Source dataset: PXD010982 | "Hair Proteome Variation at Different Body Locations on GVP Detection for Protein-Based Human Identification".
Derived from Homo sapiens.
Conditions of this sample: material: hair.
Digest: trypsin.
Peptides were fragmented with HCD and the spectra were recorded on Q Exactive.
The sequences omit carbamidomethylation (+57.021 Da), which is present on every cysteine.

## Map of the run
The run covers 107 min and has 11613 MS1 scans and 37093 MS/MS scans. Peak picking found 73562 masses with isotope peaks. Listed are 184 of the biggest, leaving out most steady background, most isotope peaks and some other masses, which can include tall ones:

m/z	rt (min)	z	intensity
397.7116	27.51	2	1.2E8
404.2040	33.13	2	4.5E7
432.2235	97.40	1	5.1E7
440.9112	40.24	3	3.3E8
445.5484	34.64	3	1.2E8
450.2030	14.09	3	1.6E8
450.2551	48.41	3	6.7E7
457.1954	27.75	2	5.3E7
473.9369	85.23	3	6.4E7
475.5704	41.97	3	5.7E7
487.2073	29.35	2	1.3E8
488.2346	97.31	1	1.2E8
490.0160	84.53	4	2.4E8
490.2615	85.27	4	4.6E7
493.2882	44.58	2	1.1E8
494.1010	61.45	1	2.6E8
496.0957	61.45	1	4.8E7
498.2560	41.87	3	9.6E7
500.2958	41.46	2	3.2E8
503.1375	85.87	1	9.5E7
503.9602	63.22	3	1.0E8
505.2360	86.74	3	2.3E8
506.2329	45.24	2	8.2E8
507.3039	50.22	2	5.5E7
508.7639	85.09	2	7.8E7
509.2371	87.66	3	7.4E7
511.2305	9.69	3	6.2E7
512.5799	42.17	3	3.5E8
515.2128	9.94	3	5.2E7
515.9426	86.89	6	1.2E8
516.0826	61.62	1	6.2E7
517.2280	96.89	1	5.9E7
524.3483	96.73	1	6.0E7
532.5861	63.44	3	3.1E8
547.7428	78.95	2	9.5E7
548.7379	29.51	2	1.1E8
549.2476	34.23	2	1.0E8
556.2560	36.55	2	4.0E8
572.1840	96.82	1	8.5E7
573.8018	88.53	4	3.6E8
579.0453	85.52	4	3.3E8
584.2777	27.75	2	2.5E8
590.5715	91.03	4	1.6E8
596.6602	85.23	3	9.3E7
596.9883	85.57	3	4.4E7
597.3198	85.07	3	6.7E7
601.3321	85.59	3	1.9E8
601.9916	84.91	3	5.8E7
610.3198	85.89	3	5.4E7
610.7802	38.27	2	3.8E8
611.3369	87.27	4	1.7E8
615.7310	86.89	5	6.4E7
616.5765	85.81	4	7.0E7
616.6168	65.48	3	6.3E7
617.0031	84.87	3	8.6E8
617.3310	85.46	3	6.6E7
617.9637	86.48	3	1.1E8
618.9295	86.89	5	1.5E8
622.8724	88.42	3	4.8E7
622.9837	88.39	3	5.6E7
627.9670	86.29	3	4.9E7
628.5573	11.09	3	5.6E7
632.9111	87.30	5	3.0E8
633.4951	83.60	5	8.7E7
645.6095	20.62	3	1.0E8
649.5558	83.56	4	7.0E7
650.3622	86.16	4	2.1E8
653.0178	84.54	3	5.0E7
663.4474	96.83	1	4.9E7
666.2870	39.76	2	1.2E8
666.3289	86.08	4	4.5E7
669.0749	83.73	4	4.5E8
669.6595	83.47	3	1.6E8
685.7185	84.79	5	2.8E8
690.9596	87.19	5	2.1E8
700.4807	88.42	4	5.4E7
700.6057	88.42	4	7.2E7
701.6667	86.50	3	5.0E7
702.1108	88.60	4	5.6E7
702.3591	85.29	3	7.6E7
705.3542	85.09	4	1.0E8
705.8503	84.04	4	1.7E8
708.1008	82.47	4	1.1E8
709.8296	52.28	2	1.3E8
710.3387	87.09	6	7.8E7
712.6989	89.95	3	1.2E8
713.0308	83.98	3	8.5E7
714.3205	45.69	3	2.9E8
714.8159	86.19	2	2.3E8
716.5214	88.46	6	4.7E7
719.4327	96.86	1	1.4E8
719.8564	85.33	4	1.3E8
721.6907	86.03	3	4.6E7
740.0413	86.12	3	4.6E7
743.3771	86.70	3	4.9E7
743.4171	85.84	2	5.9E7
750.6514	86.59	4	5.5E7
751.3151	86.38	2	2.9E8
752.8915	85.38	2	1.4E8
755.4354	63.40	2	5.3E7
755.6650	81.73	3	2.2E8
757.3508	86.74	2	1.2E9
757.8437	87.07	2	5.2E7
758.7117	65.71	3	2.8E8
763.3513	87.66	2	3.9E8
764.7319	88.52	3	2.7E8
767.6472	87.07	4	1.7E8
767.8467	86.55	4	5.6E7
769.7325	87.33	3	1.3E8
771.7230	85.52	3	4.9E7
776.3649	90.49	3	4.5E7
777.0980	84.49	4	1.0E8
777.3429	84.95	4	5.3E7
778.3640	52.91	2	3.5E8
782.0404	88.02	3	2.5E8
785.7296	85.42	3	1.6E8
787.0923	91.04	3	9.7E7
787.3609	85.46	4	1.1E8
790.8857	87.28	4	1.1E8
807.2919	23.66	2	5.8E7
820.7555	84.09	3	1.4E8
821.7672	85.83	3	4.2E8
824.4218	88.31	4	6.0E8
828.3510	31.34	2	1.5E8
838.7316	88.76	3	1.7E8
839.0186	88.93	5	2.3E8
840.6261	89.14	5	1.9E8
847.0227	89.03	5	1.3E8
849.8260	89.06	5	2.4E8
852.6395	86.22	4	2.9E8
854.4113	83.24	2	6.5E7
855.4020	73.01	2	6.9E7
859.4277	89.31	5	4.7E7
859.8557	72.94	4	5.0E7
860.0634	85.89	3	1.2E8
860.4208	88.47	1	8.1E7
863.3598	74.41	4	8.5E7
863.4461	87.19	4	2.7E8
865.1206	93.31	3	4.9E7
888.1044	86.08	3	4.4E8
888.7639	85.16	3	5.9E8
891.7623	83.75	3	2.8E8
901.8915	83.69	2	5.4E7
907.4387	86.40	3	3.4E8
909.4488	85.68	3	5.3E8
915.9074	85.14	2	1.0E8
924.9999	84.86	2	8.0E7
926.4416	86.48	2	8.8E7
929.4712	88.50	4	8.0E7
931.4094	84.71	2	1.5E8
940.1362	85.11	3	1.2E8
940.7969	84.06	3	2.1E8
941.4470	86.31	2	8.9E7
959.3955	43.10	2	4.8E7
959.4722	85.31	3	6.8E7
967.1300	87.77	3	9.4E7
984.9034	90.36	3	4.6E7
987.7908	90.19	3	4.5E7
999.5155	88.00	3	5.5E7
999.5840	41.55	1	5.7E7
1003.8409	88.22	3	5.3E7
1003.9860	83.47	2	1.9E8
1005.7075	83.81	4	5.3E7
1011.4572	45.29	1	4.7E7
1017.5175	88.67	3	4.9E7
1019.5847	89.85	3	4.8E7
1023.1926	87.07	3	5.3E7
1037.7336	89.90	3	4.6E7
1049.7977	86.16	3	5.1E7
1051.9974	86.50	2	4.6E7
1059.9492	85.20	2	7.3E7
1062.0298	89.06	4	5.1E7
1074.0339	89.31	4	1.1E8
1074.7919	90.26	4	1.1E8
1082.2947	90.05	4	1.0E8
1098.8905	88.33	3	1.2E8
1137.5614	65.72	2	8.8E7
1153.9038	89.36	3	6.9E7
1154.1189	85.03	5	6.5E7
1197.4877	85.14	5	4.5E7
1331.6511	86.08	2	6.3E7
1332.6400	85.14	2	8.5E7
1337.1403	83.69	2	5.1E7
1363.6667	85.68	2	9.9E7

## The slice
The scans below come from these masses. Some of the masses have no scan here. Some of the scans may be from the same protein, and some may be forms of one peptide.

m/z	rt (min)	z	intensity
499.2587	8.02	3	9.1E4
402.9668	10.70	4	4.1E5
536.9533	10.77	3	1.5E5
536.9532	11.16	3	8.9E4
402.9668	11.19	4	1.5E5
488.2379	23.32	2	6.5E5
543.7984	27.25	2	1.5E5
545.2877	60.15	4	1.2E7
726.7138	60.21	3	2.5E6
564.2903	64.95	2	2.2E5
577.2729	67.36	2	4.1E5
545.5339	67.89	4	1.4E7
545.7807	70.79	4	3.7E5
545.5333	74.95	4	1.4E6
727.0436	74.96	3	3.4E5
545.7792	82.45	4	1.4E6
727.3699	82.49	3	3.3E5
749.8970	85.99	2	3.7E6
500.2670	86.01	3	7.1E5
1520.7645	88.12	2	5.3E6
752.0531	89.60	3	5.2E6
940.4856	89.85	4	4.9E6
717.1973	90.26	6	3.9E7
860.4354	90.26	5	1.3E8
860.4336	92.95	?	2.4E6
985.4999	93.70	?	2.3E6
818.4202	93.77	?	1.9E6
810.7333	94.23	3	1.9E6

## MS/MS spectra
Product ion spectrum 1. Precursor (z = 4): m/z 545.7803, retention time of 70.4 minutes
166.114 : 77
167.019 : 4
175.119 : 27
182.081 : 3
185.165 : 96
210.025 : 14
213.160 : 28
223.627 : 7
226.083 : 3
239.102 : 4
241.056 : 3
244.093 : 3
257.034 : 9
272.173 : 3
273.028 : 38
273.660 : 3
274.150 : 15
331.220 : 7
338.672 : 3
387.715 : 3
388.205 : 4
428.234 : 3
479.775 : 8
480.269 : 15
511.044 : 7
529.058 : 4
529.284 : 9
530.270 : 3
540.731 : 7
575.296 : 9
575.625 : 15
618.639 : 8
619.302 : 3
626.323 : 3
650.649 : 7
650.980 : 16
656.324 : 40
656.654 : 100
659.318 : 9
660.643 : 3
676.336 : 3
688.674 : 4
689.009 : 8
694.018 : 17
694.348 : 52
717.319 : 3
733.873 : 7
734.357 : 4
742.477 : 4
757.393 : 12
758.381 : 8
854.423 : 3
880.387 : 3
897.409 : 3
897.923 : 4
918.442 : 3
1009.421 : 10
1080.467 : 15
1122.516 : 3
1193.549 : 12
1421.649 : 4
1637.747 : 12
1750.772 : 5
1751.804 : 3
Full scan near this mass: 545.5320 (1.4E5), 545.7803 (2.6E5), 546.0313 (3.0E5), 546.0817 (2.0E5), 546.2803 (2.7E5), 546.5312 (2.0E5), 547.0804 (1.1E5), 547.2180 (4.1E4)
Peaks accounted for: 166.114 is y(2)^2, 175.119 is y(1), 185.165 is a(2), 213.160 is b(2), 223.627 is y(3)^2, 274.150 is y(4)^2, 331.220 is y(2), 338.672 is y(5)^2, 388.205 is y(6)^2, 428.234 is y(3)-18, 480.269 is y(8)^2, 529.284 is y(4)-18, 530.270 is y(4)-17, 575.296 is y(14)^3, 626.323 is y(10)^2, 656.654 is y(16)^3, 676.336 is y(5), 694.348 is y(17)^3, 757.393 is y(6)-18, 758.381 is y(6)-17, 918.442 is y(15)-17^2
Candidates:
#1 VLN(deam)ETRSQYEALVETN(deam)RR	tentative, 45%
#2 VLNETRSQ(deam)YEALVETN(deam)RR	tentative, 45%
#3 VLNETRSQYEALVETN(deam)RR isolated at M+1	doubtful, 5%
Protein: Keratin, type I cuticular Ha3-I (KRT33A, O76009) (or a close relative)

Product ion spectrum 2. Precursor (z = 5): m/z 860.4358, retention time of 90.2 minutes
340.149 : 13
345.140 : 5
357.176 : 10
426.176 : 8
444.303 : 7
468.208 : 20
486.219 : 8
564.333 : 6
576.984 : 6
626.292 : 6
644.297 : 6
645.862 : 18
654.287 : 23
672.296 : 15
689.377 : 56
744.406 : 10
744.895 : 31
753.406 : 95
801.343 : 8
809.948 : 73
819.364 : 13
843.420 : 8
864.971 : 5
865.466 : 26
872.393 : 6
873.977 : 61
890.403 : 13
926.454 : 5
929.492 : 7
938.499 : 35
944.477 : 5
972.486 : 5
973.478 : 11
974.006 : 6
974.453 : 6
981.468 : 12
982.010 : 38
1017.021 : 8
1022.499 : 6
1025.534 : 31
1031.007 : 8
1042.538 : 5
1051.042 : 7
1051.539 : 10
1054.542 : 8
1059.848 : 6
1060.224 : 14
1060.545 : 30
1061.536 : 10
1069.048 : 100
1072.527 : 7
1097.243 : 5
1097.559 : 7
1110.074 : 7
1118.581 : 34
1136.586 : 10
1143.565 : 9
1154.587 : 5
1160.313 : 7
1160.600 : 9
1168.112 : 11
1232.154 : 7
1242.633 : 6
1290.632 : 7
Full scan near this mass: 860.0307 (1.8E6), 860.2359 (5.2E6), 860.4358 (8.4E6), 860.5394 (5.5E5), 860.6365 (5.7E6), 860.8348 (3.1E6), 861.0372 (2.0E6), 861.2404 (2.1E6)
Peaks accounted for: 340.149 is b(3)-18, 345.140 is internal SEQ, 357.176 is internal VEQ, 444.303 is y(3), 468.208 is b(4)-18, 486.219 is b(4), 564.333 is y(9)^2, 645.862 is y(10)^2, 654.287 is b(5)-18, 672.296 is b(5), 689.377 is y(11)^2, 744.406 is y(12)-18^2, 744.895 is y(12)-17^2, 753.406 is y(12)^2, 809.948 is y(13)^2, 819.364 is b(6), 864.971 is y(14)-18^2, 865.466 is y(14)-17^2, 872.393 is b(7)-18, 873.977 is y(14)^2, 890.403 is b(7), 929.492 is y(15)-18^2, 938.499 is y(15)^2, 981.468 is b(16)^2, 982.010 is y(16)^2, 1017.021 is y(17)-17^2, 1025.534 is y(17)^2, 1031.007 is b(17)^2, 1069.048 is y(18)^2, 1110.074 is y(19)-17^2, 1118.581 is y(19)^2, 1168.112 is y(20)^2, 1232.154 is y(21)^2
Candidates:
#1 EVEQWFATQTEELNKQVVSSSEQLQSYQAEIIELRR isolated at M+2	confident, 98%
Protein: Keratin, type I cuticular Ha3-I (KRT33A, O76009) (or a close relative)

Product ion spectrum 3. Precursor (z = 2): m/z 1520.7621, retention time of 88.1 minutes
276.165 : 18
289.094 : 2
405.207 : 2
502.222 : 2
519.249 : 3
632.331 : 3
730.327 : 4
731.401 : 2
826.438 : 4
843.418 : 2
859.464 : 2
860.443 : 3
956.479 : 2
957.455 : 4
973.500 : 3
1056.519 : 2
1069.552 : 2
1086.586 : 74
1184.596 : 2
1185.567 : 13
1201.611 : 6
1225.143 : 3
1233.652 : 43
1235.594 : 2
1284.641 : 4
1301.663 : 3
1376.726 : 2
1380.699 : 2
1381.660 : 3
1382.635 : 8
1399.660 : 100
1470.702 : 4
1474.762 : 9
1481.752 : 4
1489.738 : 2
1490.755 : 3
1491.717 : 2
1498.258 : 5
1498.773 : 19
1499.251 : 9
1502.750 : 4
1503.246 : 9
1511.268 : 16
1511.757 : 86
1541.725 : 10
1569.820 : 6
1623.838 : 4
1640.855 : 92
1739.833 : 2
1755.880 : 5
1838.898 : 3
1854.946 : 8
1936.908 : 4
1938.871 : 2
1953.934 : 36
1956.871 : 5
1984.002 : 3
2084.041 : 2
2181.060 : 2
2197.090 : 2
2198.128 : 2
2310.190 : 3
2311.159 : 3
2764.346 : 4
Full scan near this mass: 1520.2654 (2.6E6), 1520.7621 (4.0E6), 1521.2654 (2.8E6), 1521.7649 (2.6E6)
Peaks accounted for: 276.165 is y(2), 289.094 is b(2), 405.207 is y(3), 502.222 is y(4)-17, 519.249 is y(4), 632.331 is y(5), 730.327 is b(6), 731.401 is y(6), 843.418 is b(7), 859.464 is y(7), 956.479 is y(8)-17, 957.455 is b(8), 973.500 is y(8), 1056.519 is b(9), 1069.552 is y(9)-17, 1086.586 is y(9), 1184.596 is y(10)-17, 1185.567 is b(10), 1201.611 is y(10), 1225.143 is y(22)-17^2, 1233.652 is y(22)^2, 1284.641 is b(11), 1381.660 is b(12)-18, 1382.635 is b(12)-17, 1399.660 is b(12), 1470.702 is b(13), 1481.752 is y(13)-17, 1498.773 is y(13), 1511.268 is p-18^2, 1511.757 is p-17^2, 1541.725 is b(14), 1569.820 is y(14), 1623.838 is y(15)-17, 1640.855 is y(15), 1739.833 is b(16), 1755.880 is y(16), 1838.898 is b(17), 1854.946 is y(17), 1936.908 is b(18)-17, 1953.934 is b(18), 1984.002 is y(18), 2181.060 is b(20), 2197.090 is y(20), 2310.190 is y(21), 2764.346 is b(25)
Candidates:
#1 CQLGDRLNVEVDAAPTVDLNQVLNETR isolated at M+1	confident, 99%
Protein: Keratin, type I cuticular Ha3-I (KRT33A, O76009) (or a close relative)

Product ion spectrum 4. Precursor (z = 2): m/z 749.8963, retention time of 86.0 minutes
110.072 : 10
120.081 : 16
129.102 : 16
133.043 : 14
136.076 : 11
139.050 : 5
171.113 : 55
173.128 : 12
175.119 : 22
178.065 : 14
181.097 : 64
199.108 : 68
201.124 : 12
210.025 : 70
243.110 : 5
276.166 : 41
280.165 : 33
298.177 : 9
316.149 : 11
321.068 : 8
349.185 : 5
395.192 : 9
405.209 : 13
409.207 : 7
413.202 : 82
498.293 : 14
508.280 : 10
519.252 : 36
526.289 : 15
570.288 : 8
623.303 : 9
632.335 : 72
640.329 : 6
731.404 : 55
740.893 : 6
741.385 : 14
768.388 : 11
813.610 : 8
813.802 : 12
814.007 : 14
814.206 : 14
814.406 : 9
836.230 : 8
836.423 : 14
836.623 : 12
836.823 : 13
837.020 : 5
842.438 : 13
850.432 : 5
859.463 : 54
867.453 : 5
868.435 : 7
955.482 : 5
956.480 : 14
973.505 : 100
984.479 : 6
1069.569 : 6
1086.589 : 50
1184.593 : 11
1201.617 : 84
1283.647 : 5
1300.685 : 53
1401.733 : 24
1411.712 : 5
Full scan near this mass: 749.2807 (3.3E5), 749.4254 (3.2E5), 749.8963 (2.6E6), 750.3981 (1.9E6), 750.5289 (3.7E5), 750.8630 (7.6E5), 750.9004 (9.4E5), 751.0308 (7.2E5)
Peaks accounted for: 171.113 is a(2), 173.128 is internal TV-28, 175.119 is y(1), 181.097 is b(2)-18, 199.108 is b(2), 201.124 is internal TV, 243.110 is internal NQ, 276.166 is y(2), 280.165 is b(3)-18, 298.177 is b(3), 316.149 is internal TVD, 395.192 is b(4)-18, 405.209 is y(3), 413.202 is b(4), 498.293 is a(5), 508.280 is b(5)-18, 519.252 is y(4), 526.289 is b(5), 623.303 is b(6)-17, 632.335 is y(5), 640.329 is b(6), 731.404 is y(6), 740.893 is p-18^2, 741.385 is p-17^2, 768.388 is b(7), 842.438 is y(7)-17, 850.432 is b(8)-17, 859.463 is y(7), 867.453 is b(8), 956.480 is y(8)-17, 973.505 is y(8), 1069.569 is y(9)-17, 1086.589 is y(9), 1184.593 is y(10)-17, 1201.617 is y(10), 1283.647 is y(11)-17, 1300.685 is y(11), 1401.733 is y(12)
Candidates:
#1 PTVDLNQVLNETR	confident, 99%
Protein: Keratin, type I cuticular Ha3-I (KRT33A, O76009) (or a close relative)

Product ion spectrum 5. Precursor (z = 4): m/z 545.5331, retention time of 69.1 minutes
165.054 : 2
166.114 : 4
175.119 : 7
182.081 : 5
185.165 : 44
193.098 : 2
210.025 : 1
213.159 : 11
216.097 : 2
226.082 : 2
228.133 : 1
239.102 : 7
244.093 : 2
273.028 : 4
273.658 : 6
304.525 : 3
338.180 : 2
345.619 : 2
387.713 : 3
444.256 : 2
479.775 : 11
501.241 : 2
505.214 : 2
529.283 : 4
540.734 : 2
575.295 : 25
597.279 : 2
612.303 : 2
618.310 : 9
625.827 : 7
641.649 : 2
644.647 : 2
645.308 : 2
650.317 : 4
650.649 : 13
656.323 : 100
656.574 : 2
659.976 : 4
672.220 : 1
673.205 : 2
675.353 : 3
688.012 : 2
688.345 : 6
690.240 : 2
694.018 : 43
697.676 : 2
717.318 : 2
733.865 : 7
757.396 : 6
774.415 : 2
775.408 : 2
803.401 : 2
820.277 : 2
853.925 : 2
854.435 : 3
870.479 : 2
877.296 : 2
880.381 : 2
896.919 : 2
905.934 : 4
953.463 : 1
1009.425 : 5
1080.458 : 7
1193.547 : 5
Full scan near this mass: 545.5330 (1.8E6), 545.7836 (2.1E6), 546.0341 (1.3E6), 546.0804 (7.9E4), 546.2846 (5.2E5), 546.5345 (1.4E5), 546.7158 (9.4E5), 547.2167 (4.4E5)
Peaks accounted for: 166.114 is y(2)^2, 175.119 is y(1), 185.165 is a(2), 213.159 is b(2), 216.097 is internal TN, 226.082 is internal NE-18, 228.133 is internal LN, 244.093 is internal NE, 273.658 is y(4)^2, 338.180 is y(5)^2, 387.713 is y(6)^2, 444.256 is y(7)^2, 479.775 is y(8)^2, 501.241 is internal NETR, 529.283 is y(4)-17, 575.295 is y(14)^3, 618.310 is y(15)^3, 625.827 is y(10)^2, 656.323 is y(16)^3, 675.353 is y(5), 694.018 is y(17)^3, 733.865 is y(12)^2, 757.396 is y(6)-17, 774.415 is y(6), 803.401 is y(13)-17^2, 853.925 is y(14)-17^2, 870.479 is y(7)-17
Candidates:
#1 VLNETRSQ(deam)YEALVETNRR	leaning, 80%
#2 VLN(deam)ETRSQYEALVETNRR	doubtful, 15%
Protein: Keratin, type I cuticular Ha3-I (KRT33A, O76009) (or a close relative)

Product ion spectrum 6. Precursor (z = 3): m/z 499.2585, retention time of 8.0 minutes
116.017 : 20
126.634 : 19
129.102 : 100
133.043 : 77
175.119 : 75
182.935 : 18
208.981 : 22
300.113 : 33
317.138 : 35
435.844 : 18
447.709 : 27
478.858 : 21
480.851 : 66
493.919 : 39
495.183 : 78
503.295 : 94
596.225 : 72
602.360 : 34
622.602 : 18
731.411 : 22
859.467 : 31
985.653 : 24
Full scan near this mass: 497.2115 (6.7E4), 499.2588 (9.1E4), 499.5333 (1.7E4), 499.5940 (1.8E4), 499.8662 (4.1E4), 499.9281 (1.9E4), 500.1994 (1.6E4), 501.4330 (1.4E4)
Peaks accounted for: 175.119 is y(1), 447.709 is b(7)^2, 503.295 is y(4), 602.360 is y(5), 731.411 is y(6), 859.467 is y(7)
Candidates:
#1 KQNHEQEVNTLR	fairly confident, 90%
Protein: Keratin, type I cuticular Ha3-I (KRT33A, O76009) (or a close relative)

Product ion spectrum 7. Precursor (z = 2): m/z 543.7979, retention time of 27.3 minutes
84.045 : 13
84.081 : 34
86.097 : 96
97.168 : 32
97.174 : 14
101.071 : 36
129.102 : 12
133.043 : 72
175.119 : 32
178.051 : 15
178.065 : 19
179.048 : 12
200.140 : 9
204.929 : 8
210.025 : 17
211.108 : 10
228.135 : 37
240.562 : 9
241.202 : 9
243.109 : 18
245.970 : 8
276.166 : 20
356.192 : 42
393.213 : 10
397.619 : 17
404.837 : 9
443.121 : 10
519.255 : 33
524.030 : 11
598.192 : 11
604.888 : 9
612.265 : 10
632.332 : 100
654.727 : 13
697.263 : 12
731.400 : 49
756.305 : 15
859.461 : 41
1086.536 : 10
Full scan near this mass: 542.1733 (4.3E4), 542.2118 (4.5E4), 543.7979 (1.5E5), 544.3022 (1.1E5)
Relative to scan 4, this peptide measures about 412.20 Da lighter. Shared peaks include scan 4's y(1), y(2), y(4), y(5), y(6) and y(7). Shifted by that mass: scan 4's b(6) to 228.135 (b(2) here), b(7) to 356.192 (b(3) here).
Peaks accounted for: 84.045 is imm. E-18, 86.097 is imm. L/I, 101.071 is imm. Q, 175.119 is y(1), 200.140 is a(2), 211.108 is b(2)-17, 228.135 is b(2), 243.109 is internal NQ, 276.166 is y(2), 356.192 is b(3), 519.255 is y(4), 632.332 is y(5), 731.400 is y(6), 859.461 is y(7)
Candidates:
#1 LNQVLNETR	confident, 99%
Protein: Keratin, type I cuticular Ha3-I (KRT33A, O76009) (or a close relative)

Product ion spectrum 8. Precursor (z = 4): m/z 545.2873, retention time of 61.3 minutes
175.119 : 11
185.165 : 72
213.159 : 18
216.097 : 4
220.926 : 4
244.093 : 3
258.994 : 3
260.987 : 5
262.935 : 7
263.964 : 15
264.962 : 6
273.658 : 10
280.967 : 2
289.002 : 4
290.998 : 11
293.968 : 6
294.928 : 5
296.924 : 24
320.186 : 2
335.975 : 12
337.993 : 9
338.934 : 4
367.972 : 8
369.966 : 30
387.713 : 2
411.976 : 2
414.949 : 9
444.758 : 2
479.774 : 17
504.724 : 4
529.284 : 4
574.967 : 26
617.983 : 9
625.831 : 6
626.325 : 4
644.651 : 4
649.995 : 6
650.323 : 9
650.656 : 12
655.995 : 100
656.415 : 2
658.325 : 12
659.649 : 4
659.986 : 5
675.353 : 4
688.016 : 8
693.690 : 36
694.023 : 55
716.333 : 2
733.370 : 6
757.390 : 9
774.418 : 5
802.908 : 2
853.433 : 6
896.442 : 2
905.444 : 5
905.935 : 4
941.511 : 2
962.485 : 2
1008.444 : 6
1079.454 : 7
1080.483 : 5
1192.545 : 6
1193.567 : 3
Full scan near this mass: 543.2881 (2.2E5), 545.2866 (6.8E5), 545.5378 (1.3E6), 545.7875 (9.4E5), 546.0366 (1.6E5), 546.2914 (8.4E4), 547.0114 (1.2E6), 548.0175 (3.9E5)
Peaks accounted for: 175.119 is y(1), 185.165 is a(2), 213.159 is b(2), 216.097 is internal SQ, 244.093 is internal NE, 273.658 is y(4)^2, 320.186 is y(8)^3, 387.713 is y(6)^2, 479.774 is y(8)^2, 529.284 is y(4)-17, 574.967 is y(14)^3, 617.983 is y(15)^3, 625.831 is y(10)^2, 655.995 is y(16)^3, 658.325 is y(5)-17, 675.353 is y(5), 693.690 is y(17)^3, 694.023 is y(17)^3 isotope, 733.370 is y(12)^2, 757.390 is y(6)-17, 774.418 is y(6), 802.908 is y(13)-17^2, 853.433 is y(14)-17^2, 941.511 is y(8)-17
Candidates:
#1 VLNETRSQYEALVETNRR	confident, 99%
Protein: Keratin, type I cuticular Ha3-I (KRT33A, O76009) (or a close relative)

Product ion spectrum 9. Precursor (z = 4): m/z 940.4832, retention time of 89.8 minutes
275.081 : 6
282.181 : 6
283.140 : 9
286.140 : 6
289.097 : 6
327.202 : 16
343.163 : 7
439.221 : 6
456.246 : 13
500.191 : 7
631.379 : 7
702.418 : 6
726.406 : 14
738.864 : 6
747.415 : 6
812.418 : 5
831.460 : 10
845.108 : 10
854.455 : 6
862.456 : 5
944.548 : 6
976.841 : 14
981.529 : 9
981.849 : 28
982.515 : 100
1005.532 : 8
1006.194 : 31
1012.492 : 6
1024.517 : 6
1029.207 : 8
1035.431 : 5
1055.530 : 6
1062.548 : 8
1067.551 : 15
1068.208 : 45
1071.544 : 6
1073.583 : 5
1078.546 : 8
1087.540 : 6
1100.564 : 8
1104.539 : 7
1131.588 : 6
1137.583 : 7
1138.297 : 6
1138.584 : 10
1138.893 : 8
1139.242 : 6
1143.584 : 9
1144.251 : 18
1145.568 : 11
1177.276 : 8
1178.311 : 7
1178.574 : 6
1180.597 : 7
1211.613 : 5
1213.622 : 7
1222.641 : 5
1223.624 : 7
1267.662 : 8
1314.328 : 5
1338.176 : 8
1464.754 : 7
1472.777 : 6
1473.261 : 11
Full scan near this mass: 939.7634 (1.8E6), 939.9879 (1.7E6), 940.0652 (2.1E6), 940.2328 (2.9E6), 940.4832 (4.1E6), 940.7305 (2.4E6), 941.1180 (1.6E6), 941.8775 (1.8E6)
Peaks accounted for: 327.202 is b(3), 439.221 is b(4)-17, 456.246 is b(4), 812.418 is b(8), 862.456 is y(14)^2, 1071.544 is y(9)-17, 1137.583 is b(21)-18^2, 1145.568 is y(19)-17^2, 1267.662 is y(21)^2, 1464.754 is y(25)-18^2
Candidates:
#1 LNVEVDAAPTVDLNQVLNETRSQYEALVETN(deam)RR isolated at M+1	doubtful, 30%
#2 LNVEVDAAPTVDLN(deam)QVLNETRSQYEALVETNRR isolated at M+1	doubtful, 10%
#3 LNVEVDAAPTVDLNQVLN(deam)ETRSQYEALVETNRR isolated at M+1	doubtful, 5%
#4 LNVEVDAAPTVDLNQVLNETRSQYEALVETNRR isolated at M+2	doubtful, 5%
Protein: Keratin, type I cuticular Ha3-I (KRT33A, O76009) (or a close relative), if the peptide is right

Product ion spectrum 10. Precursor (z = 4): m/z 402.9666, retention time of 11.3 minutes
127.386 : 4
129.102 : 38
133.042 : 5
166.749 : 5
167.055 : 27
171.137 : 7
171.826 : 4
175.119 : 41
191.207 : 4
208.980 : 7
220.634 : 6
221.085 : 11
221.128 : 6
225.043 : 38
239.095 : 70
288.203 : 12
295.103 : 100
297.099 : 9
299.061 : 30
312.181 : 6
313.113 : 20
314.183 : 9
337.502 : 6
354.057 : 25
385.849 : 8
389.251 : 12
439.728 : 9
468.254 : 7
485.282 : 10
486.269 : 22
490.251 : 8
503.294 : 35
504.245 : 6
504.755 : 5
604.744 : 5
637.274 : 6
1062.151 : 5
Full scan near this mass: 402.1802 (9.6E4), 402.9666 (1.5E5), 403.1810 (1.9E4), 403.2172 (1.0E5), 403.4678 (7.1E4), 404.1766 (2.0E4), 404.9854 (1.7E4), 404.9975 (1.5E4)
Compared with scan 6, this peptide measures about 113.08 Da heavier. Shared peaks include scan 6's y(1) and y(4). Shifted by that mass, divided by the ion's charge: scan 6's b(7)^2 to 504.245 (b(8)^2 here).
Peaks accounted for: 175.119 is y(1), 288.203 is y(2), 389.251 is y(3), 439.728 is b(7)^2, 485.282 is y(4)-18, 486.269 is y(4)-17, 503.294 is y(4), 504.245 is b(8)^2
Candidates:
#1 LKQNHEQEVNTLR	confident, 99%
Protein: Keratin, type I cuticular Ha3-I (KRT33A, O76009) (or a close relative)

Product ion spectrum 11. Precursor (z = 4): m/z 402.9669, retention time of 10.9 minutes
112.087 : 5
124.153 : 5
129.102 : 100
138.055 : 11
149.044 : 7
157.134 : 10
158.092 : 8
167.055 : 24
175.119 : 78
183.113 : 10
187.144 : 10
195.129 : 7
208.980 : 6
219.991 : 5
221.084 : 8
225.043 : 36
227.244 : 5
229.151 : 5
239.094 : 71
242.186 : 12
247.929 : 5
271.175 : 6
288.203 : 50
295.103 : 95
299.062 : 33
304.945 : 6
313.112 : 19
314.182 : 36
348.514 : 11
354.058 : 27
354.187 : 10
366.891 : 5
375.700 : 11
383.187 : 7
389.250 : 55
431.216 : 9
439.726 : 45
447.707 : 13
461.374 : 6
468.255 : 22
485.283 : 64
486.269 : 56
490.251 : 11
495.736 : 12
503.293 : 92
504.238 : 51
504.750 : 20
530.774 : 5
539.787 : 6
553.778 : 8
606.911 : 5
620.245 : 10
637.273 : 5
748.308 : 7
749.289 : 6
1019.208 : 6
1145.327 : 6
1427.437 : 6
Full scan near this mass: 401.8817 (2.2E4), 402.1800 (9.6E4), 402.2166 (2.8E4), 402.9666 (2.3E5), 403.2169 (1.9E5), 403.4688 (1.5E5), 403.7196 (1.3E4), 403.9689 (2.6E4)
Same precursor as scan 10 and at about the same time. Shared peaks include that scan's b(7)^2, y(1), y(2), y(3) and y(4).
Peaks accounted for: 112.087 is imm. R-17, 158.092 is y(1)-17, 175.119 is y(1), 195.129 is y(3)^2, 242.186 is b(2), 271.175 is y(2)-17, 288.203 is y(2), 375.700 is b(6)^2, 389.250 is y(3), 431.216 is b(7)-17^2, 439.726 is b(7)^2, 485.283 is y(4)-18, 486.269 is y(4)-17, 495.736 is b(8)-17^2, 503.293 is y(4), 553.778 is b(9)^2
Candidates:
#1 LKQNHEQEVNTLR	confident, 98%
Protein: Keratin, type I cuticular Ha3-I (KRT33A, O76009) (or a close relative)

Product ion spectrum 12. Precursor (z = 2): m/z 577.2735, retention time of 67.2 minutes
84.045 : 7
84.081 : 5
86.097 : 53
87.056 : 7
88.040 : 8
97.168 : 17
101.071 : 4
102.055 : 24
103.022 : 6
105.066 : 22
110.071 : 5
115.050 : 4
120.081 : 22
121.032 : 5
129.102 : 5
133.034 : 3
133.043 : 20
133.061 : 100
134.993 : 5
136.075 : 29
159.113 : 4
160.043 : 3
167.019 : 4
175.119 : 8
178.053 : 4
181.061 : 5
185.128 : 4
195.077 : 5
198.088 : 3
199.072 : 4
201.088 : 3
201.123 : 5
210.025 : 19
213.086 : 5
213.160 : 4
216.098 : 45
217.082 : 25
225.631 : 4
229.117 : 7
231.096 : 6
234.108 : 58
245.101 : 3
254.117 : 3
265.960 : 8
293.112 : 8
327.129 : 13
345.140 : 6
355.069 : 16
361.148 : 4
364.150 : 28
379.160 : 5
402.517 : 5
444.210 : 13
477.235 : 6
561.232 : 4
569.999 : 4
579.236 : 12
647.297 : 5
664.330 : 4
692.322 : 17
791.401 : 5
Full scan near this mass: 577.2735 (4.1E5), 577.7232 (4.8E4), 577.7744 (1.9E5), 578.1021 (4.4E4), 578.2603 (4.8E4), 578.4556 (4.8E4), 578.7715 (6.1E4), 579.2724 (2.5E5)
Peaks accounted for: 84.045 is imm. E-18, 86.097 is imm. L/I, 87.056 is imm. N, 101.071 is imm. Q, 102.055 is imm. E, 115.050 is y(1)-18, 133.061 is y(1), 136.075 is imm. Y, 185.128 is internal AL, 198.088 is b(2)-18, 199.072 is b(2)-17, 201.088 is internal EA, 201.123 is internal VE-28, 213.086 is internal ET-18, 213.160 is internal LV, 216.098 is b(2), 217.082 is y(2)-17, 229.117 is internal VE, 231.096 is internal ET, 234.108 is y(2), 293.112 is internal YE, 345.140 is y(3)-18, 361.148 is b(3)-18, 364.150 is internal YEA, 379.160 is b(3), 444.210 is y(4)-18, 477.235 is internal YEAL, 561.232 is b(5)-18, 579.236 is b(5), 664.330 is a(6), 692.322 is b(6)
Candidates:
#1 SQYEALVETN	confident, 99%
Protein: Keratin, type I cuticular Ha3-I (KRT33A, O76009) (or a close relative)

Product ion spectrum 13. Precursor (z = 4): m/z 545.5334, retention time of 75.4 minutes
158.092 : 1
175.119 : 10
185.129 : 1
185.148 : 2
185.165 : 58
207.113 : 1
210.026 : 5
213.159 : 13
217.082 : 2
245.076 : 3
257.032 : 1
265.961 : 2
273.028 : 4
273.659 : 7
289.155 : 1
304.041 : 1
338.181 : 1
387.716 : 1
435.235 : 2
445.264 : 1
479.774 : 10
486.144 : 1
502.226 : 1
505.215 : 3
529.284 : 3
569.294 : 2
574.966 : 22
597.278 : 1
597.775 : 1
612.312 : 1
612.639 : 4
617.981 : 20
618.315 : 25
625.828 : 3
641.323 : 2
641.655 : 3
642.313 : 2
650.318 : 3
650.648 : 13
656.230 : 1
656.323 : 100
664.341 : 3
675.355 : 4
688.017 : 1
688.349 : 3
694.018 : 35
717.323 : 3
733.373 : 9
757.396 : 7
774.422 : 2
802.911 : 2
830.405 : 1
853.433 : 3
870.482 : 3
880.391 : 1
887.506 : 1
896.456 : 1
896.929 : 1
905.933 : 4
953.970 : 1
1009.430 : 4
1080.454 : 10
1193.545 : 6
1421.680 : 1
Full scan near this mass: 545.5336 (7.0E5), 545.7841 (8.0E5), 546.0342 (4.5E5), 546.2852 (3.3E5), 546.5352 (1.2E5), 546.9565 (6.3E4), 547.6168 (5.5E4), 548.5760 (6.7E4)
Against scan 8, the neutral mass is about 0.98 Da heavier. Shared peaks include that scan's y(5), y(6), y(6)^2, y(8)^2, y(10)^2, y(12)^2, y(14)^3 and y(15)^3. Moved by the same mass, divided by the ion's charge: that scan's y(16)^3 to 656.323, y(17)^3 to 694.018.
Peaks accounted for: 158.092 is y(1)-17, 175.119 is y(1), 185.129 is internal AL, 185.165 is a(2), 213.159 is b(2), 217.082 is internal N(deam)E-28, 245.076 is internal N(deam)E, 273.659 is y(4)^2, 338.181 is y(5)^2, 387.716 is y(6)^2, 445.264 is y(3), 479.774 is y(8)^2, 502.226 is internal N(deam)ETR, 529.284 is y(4)-17, 574.966 is y(14)^3, 617.981 is y(15)^3, 618.315 is y(15)^3 isotope, 625.828 is y(10)^2, 656.323 is y(16)^3, 675.355 is y(5), 694.018 is y(17)^3, 733.373 is y(12)^2, 757.396 is y(6)-17, 774.422 is y(6), 802.911 is y(13)-17^2, 853.433 is y(14)-17^2, 870.482 is y(7)-17, 887.506 is y(7)
Candidates:
#1 VLN(deam)ETRSQYEALVETNRR	leaning, 75%
#2 VLNETR(cit)SQYEALVETNRR	doubtful, 10%
Protein: Keratin, type I cuticular Ha3-I (KRT33A, O76009) (or a close relative)

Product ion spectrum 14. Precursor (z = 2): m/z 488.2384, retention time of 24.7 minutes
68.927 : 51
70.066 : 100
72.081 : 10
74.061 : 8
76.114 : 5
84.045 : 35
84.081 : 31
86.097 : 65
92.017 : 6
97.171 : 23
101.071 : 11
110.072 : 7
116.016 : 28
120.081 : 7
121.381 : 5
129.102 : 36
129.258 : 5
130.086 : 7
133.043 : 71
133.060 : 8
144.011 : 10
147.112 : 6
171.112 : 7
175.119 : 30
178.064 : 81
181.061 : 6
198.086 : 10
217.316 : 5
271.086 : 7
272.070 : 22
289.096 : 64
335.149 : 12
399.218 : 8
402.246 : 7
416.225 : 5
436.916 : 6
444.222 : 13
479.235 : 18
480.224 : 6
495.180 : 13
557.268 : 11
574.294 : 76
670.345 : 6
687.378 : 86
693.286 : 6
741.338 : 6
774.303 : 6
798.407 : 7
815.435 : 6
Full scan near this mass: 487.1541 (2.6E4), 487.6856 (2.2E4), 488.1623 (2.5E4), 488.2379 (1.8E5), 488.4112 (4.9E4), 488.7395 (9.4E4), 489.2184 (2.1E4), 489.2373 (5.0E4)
Peaks accounted for: 84.045 is imm. Q-17, 86.097 is imm. L/I, 101.071 is imm. Q, 133.043 is a(1), 133.060 is y(1), 171.112 is internal LG, 271.086 is b(2)-18, 272.070 is b(2)-17, 289.096 is b(2), 399.218 is y(7)-18^2, 402.246 is y(3), 479.235 is p-18^2, 557.268 is y(5)-17, 574.294 is y(5), 670.345 is y(6)-17, 687.378 is y(6), 798.407 is y(7)-17, 815.435 is y(7)
Candidates:
#1 CQLGDRLN	confident, 99%
Protein: Keratin, type I cuticular Ha3-I (KRT33A, O76009) (or a close relative)

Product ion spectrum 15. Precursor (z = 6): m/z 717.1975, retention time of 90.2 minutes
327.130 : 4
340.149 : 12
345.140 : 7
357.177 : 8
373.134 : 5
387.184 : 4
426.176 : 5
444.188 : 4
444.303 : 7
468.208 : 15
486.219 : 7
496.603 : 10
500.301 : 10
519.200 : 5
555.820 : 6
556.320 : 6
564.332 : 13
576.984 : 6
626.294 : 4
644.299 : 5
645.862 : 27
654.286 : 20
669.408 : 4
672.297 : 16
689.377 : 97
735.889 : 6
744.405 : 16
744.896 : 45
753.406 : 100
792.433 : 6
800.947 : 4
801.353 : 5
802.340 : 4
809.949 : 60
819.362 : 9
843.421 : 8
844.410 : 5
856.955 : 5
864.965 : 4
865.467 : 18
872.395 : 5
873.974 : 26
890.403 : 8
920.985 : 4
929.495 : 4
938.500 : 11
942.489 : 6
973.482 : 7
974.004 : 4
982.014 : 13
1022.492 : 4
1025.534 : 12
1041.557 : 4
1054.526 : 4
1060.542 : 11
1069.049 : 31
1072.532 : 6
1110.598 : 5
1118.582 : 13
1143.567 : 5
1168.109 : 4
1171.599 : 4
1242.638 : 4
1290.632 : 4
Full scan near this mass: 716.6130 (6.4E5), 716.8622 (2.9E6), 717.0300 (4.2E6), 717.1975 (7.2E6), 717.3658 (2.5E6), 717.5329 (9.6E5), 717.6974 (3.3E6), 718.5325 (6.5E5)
Peaks accounted for: 327.130 is internal SEQ-18, 340.149 is b(3)-18, 345.140 is internal SEQ, 357.177 is internal VEQ, 426.176 is internal EQW-18, 444.188 is internal EQW, 444.303 is y(3), 468.208 is b(4)-18, 486.219 is b(4), 500.301 is y(8)^2, 555.820 is y(9)-17^2, 556.320 is y(4)-17, 564.332 is y(9)^2, 644.299 is a(5), 645.862 is y(10)^2, 654.286 is b(5)-18, 669.408 is y(5)-17, 672.297 is b(5), 689.377 is y(11)^2, 744.405 is y(12)-18^2, 744.896 is y(12)-17^2, 753.406 is y(12)^2, 800.947 is y(13)-18^2, 801.353 is b(6)-18, 802.340 is b(6)-17, 809.949 is y(13)^2, 819.362 is b(6), 864.965 is y(14)-18^2, 865.467 is y(14)-17^2, 872.395 is b(7)-18, 873.974 is y(14)^2, 890.403 is b(7), 929.495 is y(15)-18^2, 938.500 is y(15)^2, 982.014 is y(16)^2, 1022.492 is b(17)-17^2, 1025.534 is y(17)^2, 1060.542 is y(18)-17^2, 1069.049 is y(18)^2, 1118.582 is y(19)^2, 1168.109 is y(20)^2
Candidates:
#1 EVEQWFATQTEELNKQVVSSSEQLQSYQAEIIELRR isolated at M+2	fairly confident, 95%
Protein: Keratin, type I cuticular Ha3-I (KRT33A, O76009) (or a close relative)

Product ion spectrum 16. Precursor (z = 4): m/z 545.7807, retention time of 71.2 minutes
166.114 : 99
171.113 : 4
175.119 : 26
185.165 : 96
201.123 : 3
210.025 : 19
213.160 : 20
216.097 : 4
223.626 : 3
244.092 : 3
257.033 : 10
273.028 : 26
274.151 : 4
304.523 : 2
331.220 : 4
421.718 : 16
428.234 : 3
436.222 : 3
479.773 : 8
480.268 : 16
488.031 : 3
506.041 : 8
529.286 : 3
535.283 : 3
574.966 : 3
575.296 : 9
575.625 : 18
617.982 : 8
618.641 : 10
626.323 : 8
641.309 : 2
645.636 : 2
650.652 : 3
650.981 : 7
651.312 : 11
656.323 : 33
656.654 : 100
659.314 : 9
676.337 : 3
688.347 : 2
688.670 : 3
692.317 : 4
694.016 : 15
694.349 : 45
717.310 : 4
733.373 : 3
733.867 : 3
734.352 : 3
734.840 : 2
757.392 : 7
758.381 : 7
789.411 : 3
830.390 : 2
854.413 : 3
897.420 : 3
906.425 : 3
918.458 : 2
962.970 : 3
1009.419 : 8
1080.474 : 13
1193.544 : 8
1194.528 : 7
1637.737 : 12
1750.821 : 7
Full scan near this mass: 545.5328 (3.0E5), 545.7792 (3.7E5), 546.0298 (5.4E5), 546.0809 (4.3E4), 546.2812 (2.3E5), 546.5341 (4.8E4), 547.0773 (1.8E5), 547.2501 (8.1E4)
Relative to scan 8, the neutral mass is about 1.97 Da heavier. Recurring here: scan 8's b(2) and y(1). Moved by the same mass, divided by the ion's charge: that scan's y(16)^3 to 656.654, y(17)^3 to 694.349.
Peaks accounted for: 166.114 is y(2)^2, 175.119 is y(1), 185.165 is a(2), 213.160 is b(2), 216.097 is internal SQ, 223.626 is y(3)^2, 274.151 is y(4)^2, 331.220 is y(2), 428.234 is y(3)-18, 480.268 is y(8)^2, 529.286 is y(4)-18, 575.296 is y(14)^3, 626.323 is y(10)^2, 656.654 is y(16)^3, 659.314 is y(5)-17, 676.337 is y(5), 694.349 is y(17)^3, 733.867 is y(12)^2, 757.392 is y(6)-18, 758.381 is y(6)-17, 918.458 is y(15)-17^2
Candidates:
#1 VLN(deam)ETRSQYEALVETN(deam)RR	leaning, 70%
#2 VLNETRSQYEALVETN(deam)RR isolated at M+1	doubtful, 10%
#3 VLNETRSQ(deam)YEALVETN(deam)RR	doubtful, 10%
Protein: Keratin, type I cuticular Ha3-I (KRT33A, O76009) (or a close relative)

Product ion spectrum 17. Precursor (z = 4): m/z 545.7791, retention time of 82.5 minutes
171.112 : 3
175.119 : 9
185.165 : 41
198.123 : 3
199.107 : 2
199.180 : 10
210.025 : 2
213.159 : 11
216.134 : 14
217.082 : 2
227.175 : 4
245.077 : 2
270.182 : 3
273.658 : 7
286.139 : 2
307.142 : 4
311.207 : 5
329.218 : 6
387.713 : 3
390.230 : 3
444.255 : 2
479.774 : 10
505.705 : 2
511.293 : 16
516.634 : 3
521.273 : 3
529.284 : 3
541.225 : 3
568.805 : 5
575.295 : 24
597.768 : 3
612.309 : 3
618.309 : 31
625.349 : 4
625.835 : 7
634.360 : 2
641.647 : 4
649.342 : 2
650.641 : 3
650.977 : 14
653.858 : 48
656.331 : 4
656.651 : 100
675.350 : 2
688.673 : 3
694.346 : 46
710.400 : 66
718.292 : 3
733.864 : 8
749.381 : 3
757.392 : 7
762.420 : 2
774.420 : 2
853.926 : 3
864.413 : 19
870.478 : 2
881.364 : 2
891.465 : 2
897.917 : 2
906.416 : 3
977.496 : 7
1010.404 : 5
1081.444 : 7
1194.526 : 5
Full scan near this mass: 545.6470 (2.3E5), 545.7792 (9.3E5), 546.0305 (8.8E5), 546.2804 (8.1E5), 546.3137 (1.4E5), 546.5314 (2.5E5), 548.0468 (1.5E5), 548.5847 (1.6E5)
Relative to scan 8, this peptide measures about 1.97 Da heavier. Recurring here: scan 8's b(2), y(1), y(4)^2, y(5), y(6), y(6)^2 and y(8)^2. Moved by the same mass, divided by the ion's charge: scan 8's y(16)^3 to 656.651, y(17)^3 to 694.346.
Peaks accounted for: 175.119 is y(1), 185.165 is a(2), 213.159 is b(2), 217.082 is internal SQ(deam), 245.077 is internal N(deam)E, 273.658 is y(4)^2, 387.713 is y(6)^2, 444.255 is y(7)^2, 479.774 is y(8)^2, 529.284 is y(4)-17, 575.295 is y(14)^3, 618.309 is y(15)^3, 656.651 is y(16)^3, 675.350 is y(5), 694.346 is y(17)^3, 733.864 is y(12)^2, 757.392 is y(6)-17, 774.420 is y(6), 853.926 is y(14)-17^2, 870.478 is y(7)-17
Candidates:
#1 VLN(deam)ETRSQ(deam)YEALVETNRR	fairly confident, 90%
Protein: Keratin, type I cuticular Ha3-I (KRT33A, O76009) (or a close relative)

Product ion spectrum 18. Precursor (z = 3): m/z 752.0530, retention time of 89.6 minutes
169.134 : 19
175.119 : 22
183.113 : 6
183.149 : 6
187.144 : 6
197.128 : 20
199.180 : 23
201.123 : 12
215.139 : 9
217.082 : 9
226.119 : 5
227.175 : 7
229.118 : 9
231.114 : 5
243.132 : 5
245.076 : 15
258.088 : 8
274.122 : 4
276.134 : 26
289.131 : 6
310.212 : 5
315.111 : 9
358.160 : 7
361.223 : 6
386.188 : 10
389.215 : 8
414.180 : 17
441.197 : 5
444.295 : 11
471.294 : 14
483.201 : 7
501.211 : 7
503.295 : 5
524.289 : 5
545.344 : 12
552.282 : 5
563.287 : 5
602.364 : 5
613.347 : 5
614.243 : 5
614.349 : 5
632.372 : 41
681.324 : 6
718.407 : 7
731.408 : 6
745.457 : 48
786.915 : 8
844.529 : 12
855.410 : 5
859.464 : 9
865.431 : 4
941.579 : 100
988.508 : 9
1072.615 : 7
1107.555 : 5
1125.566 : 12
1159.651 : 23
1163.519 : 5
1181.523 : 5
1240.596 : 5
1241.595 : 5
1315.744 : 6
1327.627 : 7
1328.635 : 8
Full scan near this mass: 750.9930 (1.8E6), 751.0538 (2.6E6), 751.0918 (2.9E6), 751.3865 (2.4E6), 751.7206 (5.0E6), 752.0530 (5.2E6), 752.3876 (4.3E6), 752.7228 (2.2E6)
Peaks accounted for: 175.119 is y(1), 503.295 is y(4), 563.287 is y(9)^2, 602.364 is y(5), 731.408 is y(6), 859.464 is y(7), 988.508 is y(8), 1107.555 is y(9)-18, 1125.566 is y(9)
Candidates:
#1 EELLCLKQNHEQEVNTLR isolated at M+1	tentative, 40%
#2 EELICLKQNHEQEVNTLR isolated at M+1	tentative, 40%
Protein: Keratin, type I cuticular Ha3-I (KRT33A, O76009) (or a close relative)

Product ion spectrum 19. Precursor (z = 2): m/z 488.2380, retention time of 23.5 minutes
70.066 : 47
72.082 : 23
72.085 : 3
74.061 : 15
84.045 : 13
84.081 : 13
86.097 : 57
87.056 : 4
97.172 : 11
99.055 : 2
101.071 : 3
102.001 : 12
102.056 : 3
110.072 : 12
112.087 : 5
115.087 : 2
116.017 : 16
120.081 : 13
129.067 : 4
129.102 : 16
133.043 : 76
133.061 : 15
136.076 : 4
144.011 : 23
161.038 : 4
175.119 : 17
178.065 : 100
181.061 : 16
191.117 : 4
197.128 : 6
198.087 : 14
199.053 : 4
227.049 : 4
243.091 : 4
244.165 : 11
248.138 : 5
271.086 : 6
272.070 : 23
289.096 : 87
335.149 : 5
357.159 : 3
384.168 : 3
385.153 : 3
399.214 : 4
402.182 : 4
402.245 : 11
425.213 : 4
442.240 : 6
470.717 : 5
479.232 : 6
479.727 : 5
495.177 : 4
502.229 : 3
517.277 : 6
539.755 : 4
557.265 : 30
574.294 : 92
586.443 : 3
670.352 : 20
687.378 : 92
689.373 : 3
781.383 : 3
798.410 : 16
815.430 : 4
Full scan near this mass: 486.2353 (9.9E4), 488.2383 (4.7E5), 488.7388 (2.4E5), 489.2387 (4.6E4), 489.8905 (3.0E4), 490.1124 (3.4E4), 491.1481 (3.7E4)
The same precursor as scan 14. Shared peaks include scan 14's b(2), y(1), y(3), y(5), y(6) and y(7).
Peaks accounted for: 84.045 is imm. Q-17, 86.097 is imm. L/I, 87.056 is imm. N, 101.071 is imm. Q, 112.087 is imm. R-17, 133.043 is a(1), 133.061 is y(1), 271.086 is b(2)-18, 272.070 is b(2)-17, 289.096 is b(2), 384.168 is b(3)-18, 385.153 is b(3)-17, 399.214 is y(7)-18^2, 402.182 is b(3), 402.245 is y(3), 442.240 is internal LGDR, 479.232 is p-18^2, 479.727 is p-17^2, 517.277 is y(4), 557.265 is y(5)-17, 574.294 is y(5), 670.352 is y(6)-17, 687.378 is y(6), 798.410 is y(7)-17, 815.430 is y(7)
Candidates:
#1 CQLGDRLN	confident, 99%
Protein: Keratin, type I cuticular Ha3-I (KRT33A, O76009) (or a close relative)

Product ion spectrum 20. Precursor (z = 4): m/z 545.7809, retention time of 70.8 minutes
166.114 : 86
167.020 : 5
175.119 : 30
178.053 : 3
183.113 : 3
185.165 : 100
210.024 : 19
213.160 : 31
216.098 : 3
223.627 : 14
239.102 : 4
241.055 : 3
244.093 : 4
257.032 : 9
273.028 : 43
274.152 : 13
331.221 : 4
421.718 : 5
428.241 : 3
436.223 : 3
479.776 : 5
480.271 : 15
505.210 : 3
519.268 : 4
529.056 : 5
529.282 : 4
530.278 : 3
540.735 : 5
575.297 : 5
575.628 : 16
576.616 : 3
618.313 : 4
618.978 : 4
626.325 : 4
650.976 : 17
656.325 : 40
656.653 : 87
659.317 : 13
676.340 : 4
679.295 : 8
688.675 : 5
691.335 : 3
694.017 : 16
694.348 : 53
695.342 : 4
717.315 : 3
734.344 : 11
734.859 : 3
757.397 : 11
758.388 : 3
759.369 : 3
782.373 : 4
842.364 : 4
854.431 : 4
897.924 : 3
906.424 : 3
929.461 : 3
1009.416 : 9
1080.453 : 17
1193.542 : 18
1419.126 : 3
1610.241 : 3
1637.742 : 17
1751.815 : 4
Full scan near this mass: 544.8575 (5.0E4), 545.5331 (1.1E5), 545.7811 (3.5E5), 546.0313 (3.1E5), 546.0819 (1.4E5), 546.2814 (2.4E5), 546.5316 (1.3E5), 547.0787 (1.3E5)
Same precursor as scan 17, but 12 min earlier. A modification may sit on another residue here, which would move the fragments between the two sites. Recurring here: scan 17's b(2), y(1), y(14)^3, y(15)^3, y(16)^3 and y(17)^3.
Peaks accounted for: 166.114 is y(2)^2, 175.119 is y(1), 185.165 is a(2), 213.160 is b(2), 216.098 is internal SQ, 223.627 is y(3)^2, 274.152 is y(4)^2, 331.221 is y(2), 480.271 is y(8)^2, 529.282 is y(4)-18, 575.297 is y(14)^3, 618.313 is y(15)^3, 626.325 is y(10)^2, 656.653 is y(16)^3, 659.317 is y(5)-17, 676.340 is y(5), 694.348 is y(17)^3, 757.397 is y(6)-18, 758.388 is y(6)-17, 929.461 is b(8)
Candidates:
#1 VLN(deam)ETRSQYEALVETN(deam)RR	tentative, 60%
#2 VLNETRSQ(deam)YEALVETN(deam)RR	doubtful, 25%
#3 VLNETRSQYEALVETN(deam)RR isolated at M+1	doubtful, 10%
Protein: Keratin, type I cuticular Ha3-I (KRT33A, O76009) (or a close relative)

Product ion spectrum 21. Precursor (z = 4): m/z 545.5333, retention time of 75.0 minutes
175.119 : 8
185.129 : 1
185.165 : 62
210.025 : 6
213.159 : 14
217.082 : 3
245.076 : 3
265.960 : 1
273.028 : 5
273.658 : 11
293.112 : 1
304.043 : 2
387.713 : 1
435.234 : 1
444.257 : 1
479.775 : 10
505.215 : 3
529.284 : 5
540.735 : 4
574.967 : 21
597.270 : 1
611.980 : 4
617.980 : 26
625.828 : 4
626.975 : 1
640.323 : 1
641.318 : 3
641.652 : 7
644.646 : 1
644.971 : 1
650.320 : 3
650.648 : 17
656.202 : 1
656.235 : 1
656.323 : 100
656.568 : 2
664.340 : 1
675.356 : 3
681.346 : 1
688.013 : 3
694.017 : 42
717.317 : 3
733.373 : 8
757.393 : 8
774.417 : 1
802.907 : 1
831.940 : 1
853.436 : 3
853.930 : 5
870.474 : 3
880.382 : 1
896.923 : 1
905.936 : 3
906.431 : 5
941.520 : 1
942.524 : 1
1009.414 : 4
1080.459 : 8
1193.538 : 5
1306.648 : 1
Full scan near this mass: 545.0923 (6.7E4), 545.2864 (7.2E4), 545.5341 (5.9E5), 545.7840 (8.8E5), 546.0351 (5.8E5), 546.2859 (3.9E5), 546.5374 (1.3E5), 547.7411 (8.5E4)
Compared with scan 17, this peptide measures about 0.98 Da lighter. The peaks in common include scan 17's b(2), y(1), y(4)^2, y(5), y(6), y(6)^2, y(7)^2 and y(8)^2. Moved by the same mass, divided by the ion's charge: scan 17's y(12)^2 to 733.373, y(14)^3 to 574.967, y(15)^3 to 617.980, y(16)^3 to 656.323, y(17)^3 to 694.017.
Peaks accounted for: 175.119 is y(1), 185.129 is internal AL, 185.165 is a(2), 213.159 is b(2), 217.082 is internal N(deam)E-28, 245.076 is internal N(deam)E, 273.658 is y(4)^2, 293.112 is internal YE, 387.713 is y(6)^2, 444.257 is y(7)^2, 479.775 is y(8)^2, 529.284 is y(4)-17, 574.967 is y(14)^3, 617.980 is y(15)^3, 625.828 is y(10)^2, 656.323 is y(16)^3, 675.356 is y(5), 681.346 is y(11)-17^2, 694.017 is y(17)^3, 733.373 is y(12)^2, 757.393 is y(6)-17, 774.417 is y(6), 802.907 is y(13)-17^2, 853.436 is y(14)-17^2, 853.930 is y(14)-17^2 isotope, 870.474 is y(7)-17, 941.520 is y(8)-17, 942.524 is y(8)-17 isotope
Candidates:
#1 VLN(deam)ETRSQYEALVETNRR	fairly confident, 85%
#2 VLNETR(cit)SQYEALVETNRR	doubtful, 5%
Protein: Keratin, type I cuticular Ha3-I (KRT33A, O76009) (or a close relative)

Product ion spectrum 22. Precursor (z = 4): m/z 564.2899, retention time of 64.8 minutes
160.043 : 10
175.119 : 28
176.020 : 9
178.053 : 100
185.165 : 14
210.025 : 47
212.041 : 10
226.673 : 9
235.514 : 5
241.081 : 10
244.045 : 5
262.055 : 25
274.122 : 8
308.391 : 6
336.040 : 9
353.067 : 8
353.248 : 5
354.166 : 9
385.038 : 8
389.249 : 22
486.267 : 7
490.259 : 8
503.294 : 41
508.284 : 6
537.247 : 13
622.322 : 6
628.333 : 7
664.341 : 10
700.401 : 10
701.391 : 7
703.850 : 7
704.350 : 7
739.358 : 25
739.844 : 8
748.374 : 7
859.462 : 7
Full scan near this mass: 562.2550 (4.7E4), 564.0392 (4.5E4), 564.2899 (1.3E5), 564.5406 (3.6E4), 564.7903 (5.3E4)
Peaks accounted for: 175.119 is y(1), 241.081 is b(2)-18, 354.166 is b(3)-18, 389.249 is y(3), 486.267 is y(4)-17, 503.294 is y(4), 748.374 is y(12)^2, 859.462 is y(7)
Candidates:
#1 EELLCLKQNHEQEVNTLR isolated at M+1	tentative, 40%
#2 EELICLKQNHEQEVNTLR isolated at M+1	tentative, 40%
Protein: Keratin, type I cuticular Ha3-I (KRT33A, O76009) (or a close relative)

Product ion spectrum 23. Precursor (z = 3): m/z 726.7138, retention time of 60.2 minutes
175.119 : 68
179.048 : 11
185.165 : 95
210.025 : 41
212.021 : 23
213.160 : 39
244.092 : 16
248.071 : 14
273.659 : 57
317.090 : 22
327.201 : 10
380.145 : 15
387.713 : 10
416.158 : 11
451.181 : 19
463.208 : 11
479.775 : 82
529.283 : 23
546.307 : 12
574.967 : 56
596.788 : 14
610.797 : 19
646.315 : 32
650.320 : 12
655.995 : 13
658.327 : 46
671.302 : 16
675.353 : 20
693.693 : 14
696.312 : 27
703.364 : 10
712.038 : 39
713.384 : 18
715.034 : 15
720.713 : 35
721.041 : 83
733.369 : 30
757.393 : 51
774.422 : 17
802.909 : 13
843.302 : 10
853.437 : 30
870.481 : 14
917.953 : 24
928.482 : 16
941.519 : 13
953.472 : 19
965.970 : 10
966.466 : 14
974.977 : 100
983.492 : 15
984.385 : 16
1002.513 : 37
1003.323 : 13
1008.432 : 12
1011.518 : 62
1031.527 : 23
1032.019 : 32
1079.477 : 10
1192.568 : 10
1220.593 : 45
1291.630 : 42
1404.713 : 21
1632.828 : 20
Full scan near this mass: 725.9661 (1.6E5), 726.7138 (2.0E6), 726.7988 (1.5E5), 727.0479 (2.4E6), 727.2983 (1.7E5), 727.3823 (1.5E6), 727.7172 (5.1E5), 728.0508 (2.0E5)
Same neutral mass as scan 8, at another charge. Recurring here: scan 8's y(4)^2, y(5), y(6), y(6)^2, y(8)^2, y(12)^2, y(16)^3 and y(17)^3.
Peaks accounted for: 175.119 is y(1), 185.165 is a(2), 213.160 is b(2), 244.092 is internal NE, 273.659 is y(4)^2, 327.201 is b(3), 387.713 is y(6)^2, 479.775 is y(8)^2, 529.283 is y(4)-17, 546.307 is y(4), 610.797 is b(10)^2, 646.315 is b(11)^2, 655.995 is y(16)^3, 658.327 is y(5)-17, 675.353 is y(5), 693.693 is y(17)^3, 713.384 is b(6), 720.713 is p-18^3, 721.041 is p-17^3, 733.369 is y(12)^2, 757.393 is y(6)-17, 774.422 is y(6), 802.909 is y(13)-17^2, 853.437 is y(14)-17^2, 870.481 is y(7)-17, 917.953 is y(15)-17^2, 928.482 is b(8), 941.519 is y(8)-17, 974.977 is y(16)-17^2, 983.492 is y(16)^2, 1002.513 is b(17)^2, 1031.527 is y(17)-17^2, 1220.593 is b(10), 1291.630 is b(11), 1404.713 is b(12), 1632.828 is b(14)
Candidates:
#1 VLNETRSQYEALVETNRR	confident, 99%
Protein: Keratin, type I cuticular Ha3-I (KRT33A, O76009) (or a close relative)

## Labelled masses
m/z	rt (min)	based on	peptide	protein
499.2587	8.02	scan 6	KQNHEQEVNTLR	KRT33A (or a close relative)
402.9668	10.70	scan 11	LKQNHEQEVNTLR	KRT33A (or a close relative)
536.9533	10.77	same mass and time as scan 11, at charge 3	LKQNHEQEVNTLR	KRT33A (or a close relative)
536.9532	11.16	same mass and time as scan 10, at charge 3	LKQNHEQEVNTLR	KRT33A (or a close relative)
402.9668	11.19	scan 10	LKQNHEQEVNTLR	KRT33A (or a close relative)
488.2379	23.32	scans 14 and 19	CQLGDRLN	KRT33A (or a close relative)
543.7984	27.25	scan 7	LNQVLNETR	KRT33A (or a close relative)
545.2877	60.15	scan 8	VLNETRSQYEALVETNRR	KRT33A (or a close relative)
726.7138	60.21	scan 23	VLNETRSQYEALVETNRR	KRT33A (or a close relative)
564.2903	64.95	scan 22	EELLCLKQNHEQEVNTLR isolated at M+1 (I or L uncertain)	KRT33A (or a close relative)
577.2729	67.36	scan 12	SQYEALVETN	KRT33A (or a close relative)
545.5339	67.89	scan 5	VLNETRSQ(deam)YEALVETNRR (site uncertain)	KRT33A (or a close relative)
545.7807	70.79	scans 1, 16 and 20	VLN(deam)ETRSQYEALVETN(deam)RR (modification uncertain)	KRT33A (or a close relative)
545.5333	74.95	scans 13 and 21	VLN(deam)ETRSQYEALVETNRR (site uncertain)	KRT33A (or a close relative)
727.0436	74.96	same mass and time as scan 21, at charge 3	VLN(deam)ETRSQYEALVETNRR (site uncertain)	KRT33A (or a close relative)
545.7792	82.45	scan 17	VLN(deam)ETRSQ(deam)YEALVETNRR	KRT33A (or a close relative)
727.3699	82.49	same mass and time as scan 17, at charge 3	VLN(deam)ETRSQ(deam)YEALVETNRR	KRT33A (or a close relative)
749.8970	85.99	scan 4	PTVDLNQVLNETR	KRT33A (or a close relative)
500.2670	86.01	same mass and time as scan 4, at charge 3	PTVDLNQVLNETR	KRT33A (or a close relative)
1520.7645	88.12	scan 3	CQLGDRLNVEVDAAPTVDLNQVLNETR isolated at M+1	KRT33A (or a close relative)
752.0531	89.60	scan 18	EELLCLKQNHEQEVNTLR isolated at M+1 (I or L uncertain)	KRT33A (or a close relative)
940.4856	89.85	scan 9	LNVEVDAAPTVDLNQVLNETRSQYEALVETN(deam)RR isolated at M+1 (only a guess)	KRT33A (or a close relative), if the peptide is right
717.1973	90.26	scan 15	EVEQWFATQTEELNKQVVSSSEQLQSYQAEIIELRR isolated at M+2	KRT33A (or a close relative)
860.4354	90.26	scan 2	EVEQWFATQTEELNKQVVSSSEQLQSYQAEIIELRR isolated at M+2	KRT33A (or a close relative)
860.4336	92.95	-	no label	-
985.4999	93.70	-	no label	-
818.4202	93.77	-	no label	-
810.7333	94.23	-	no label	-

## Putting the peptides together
- Scans 1, 2, 3, 4, 5, 6, 7, 8, 10, 11, 12, 13, 14, 15, 16, 17, 18, 19, 20, 21, 22 and 23: 10 peptides of Keratin, type I cuticular Ha3-I (KRT33A, O76009). These scans cover residues 185-277 of its 404 residues. 8 of the peptides could also come from a close relative. Scan 9 may belong here too.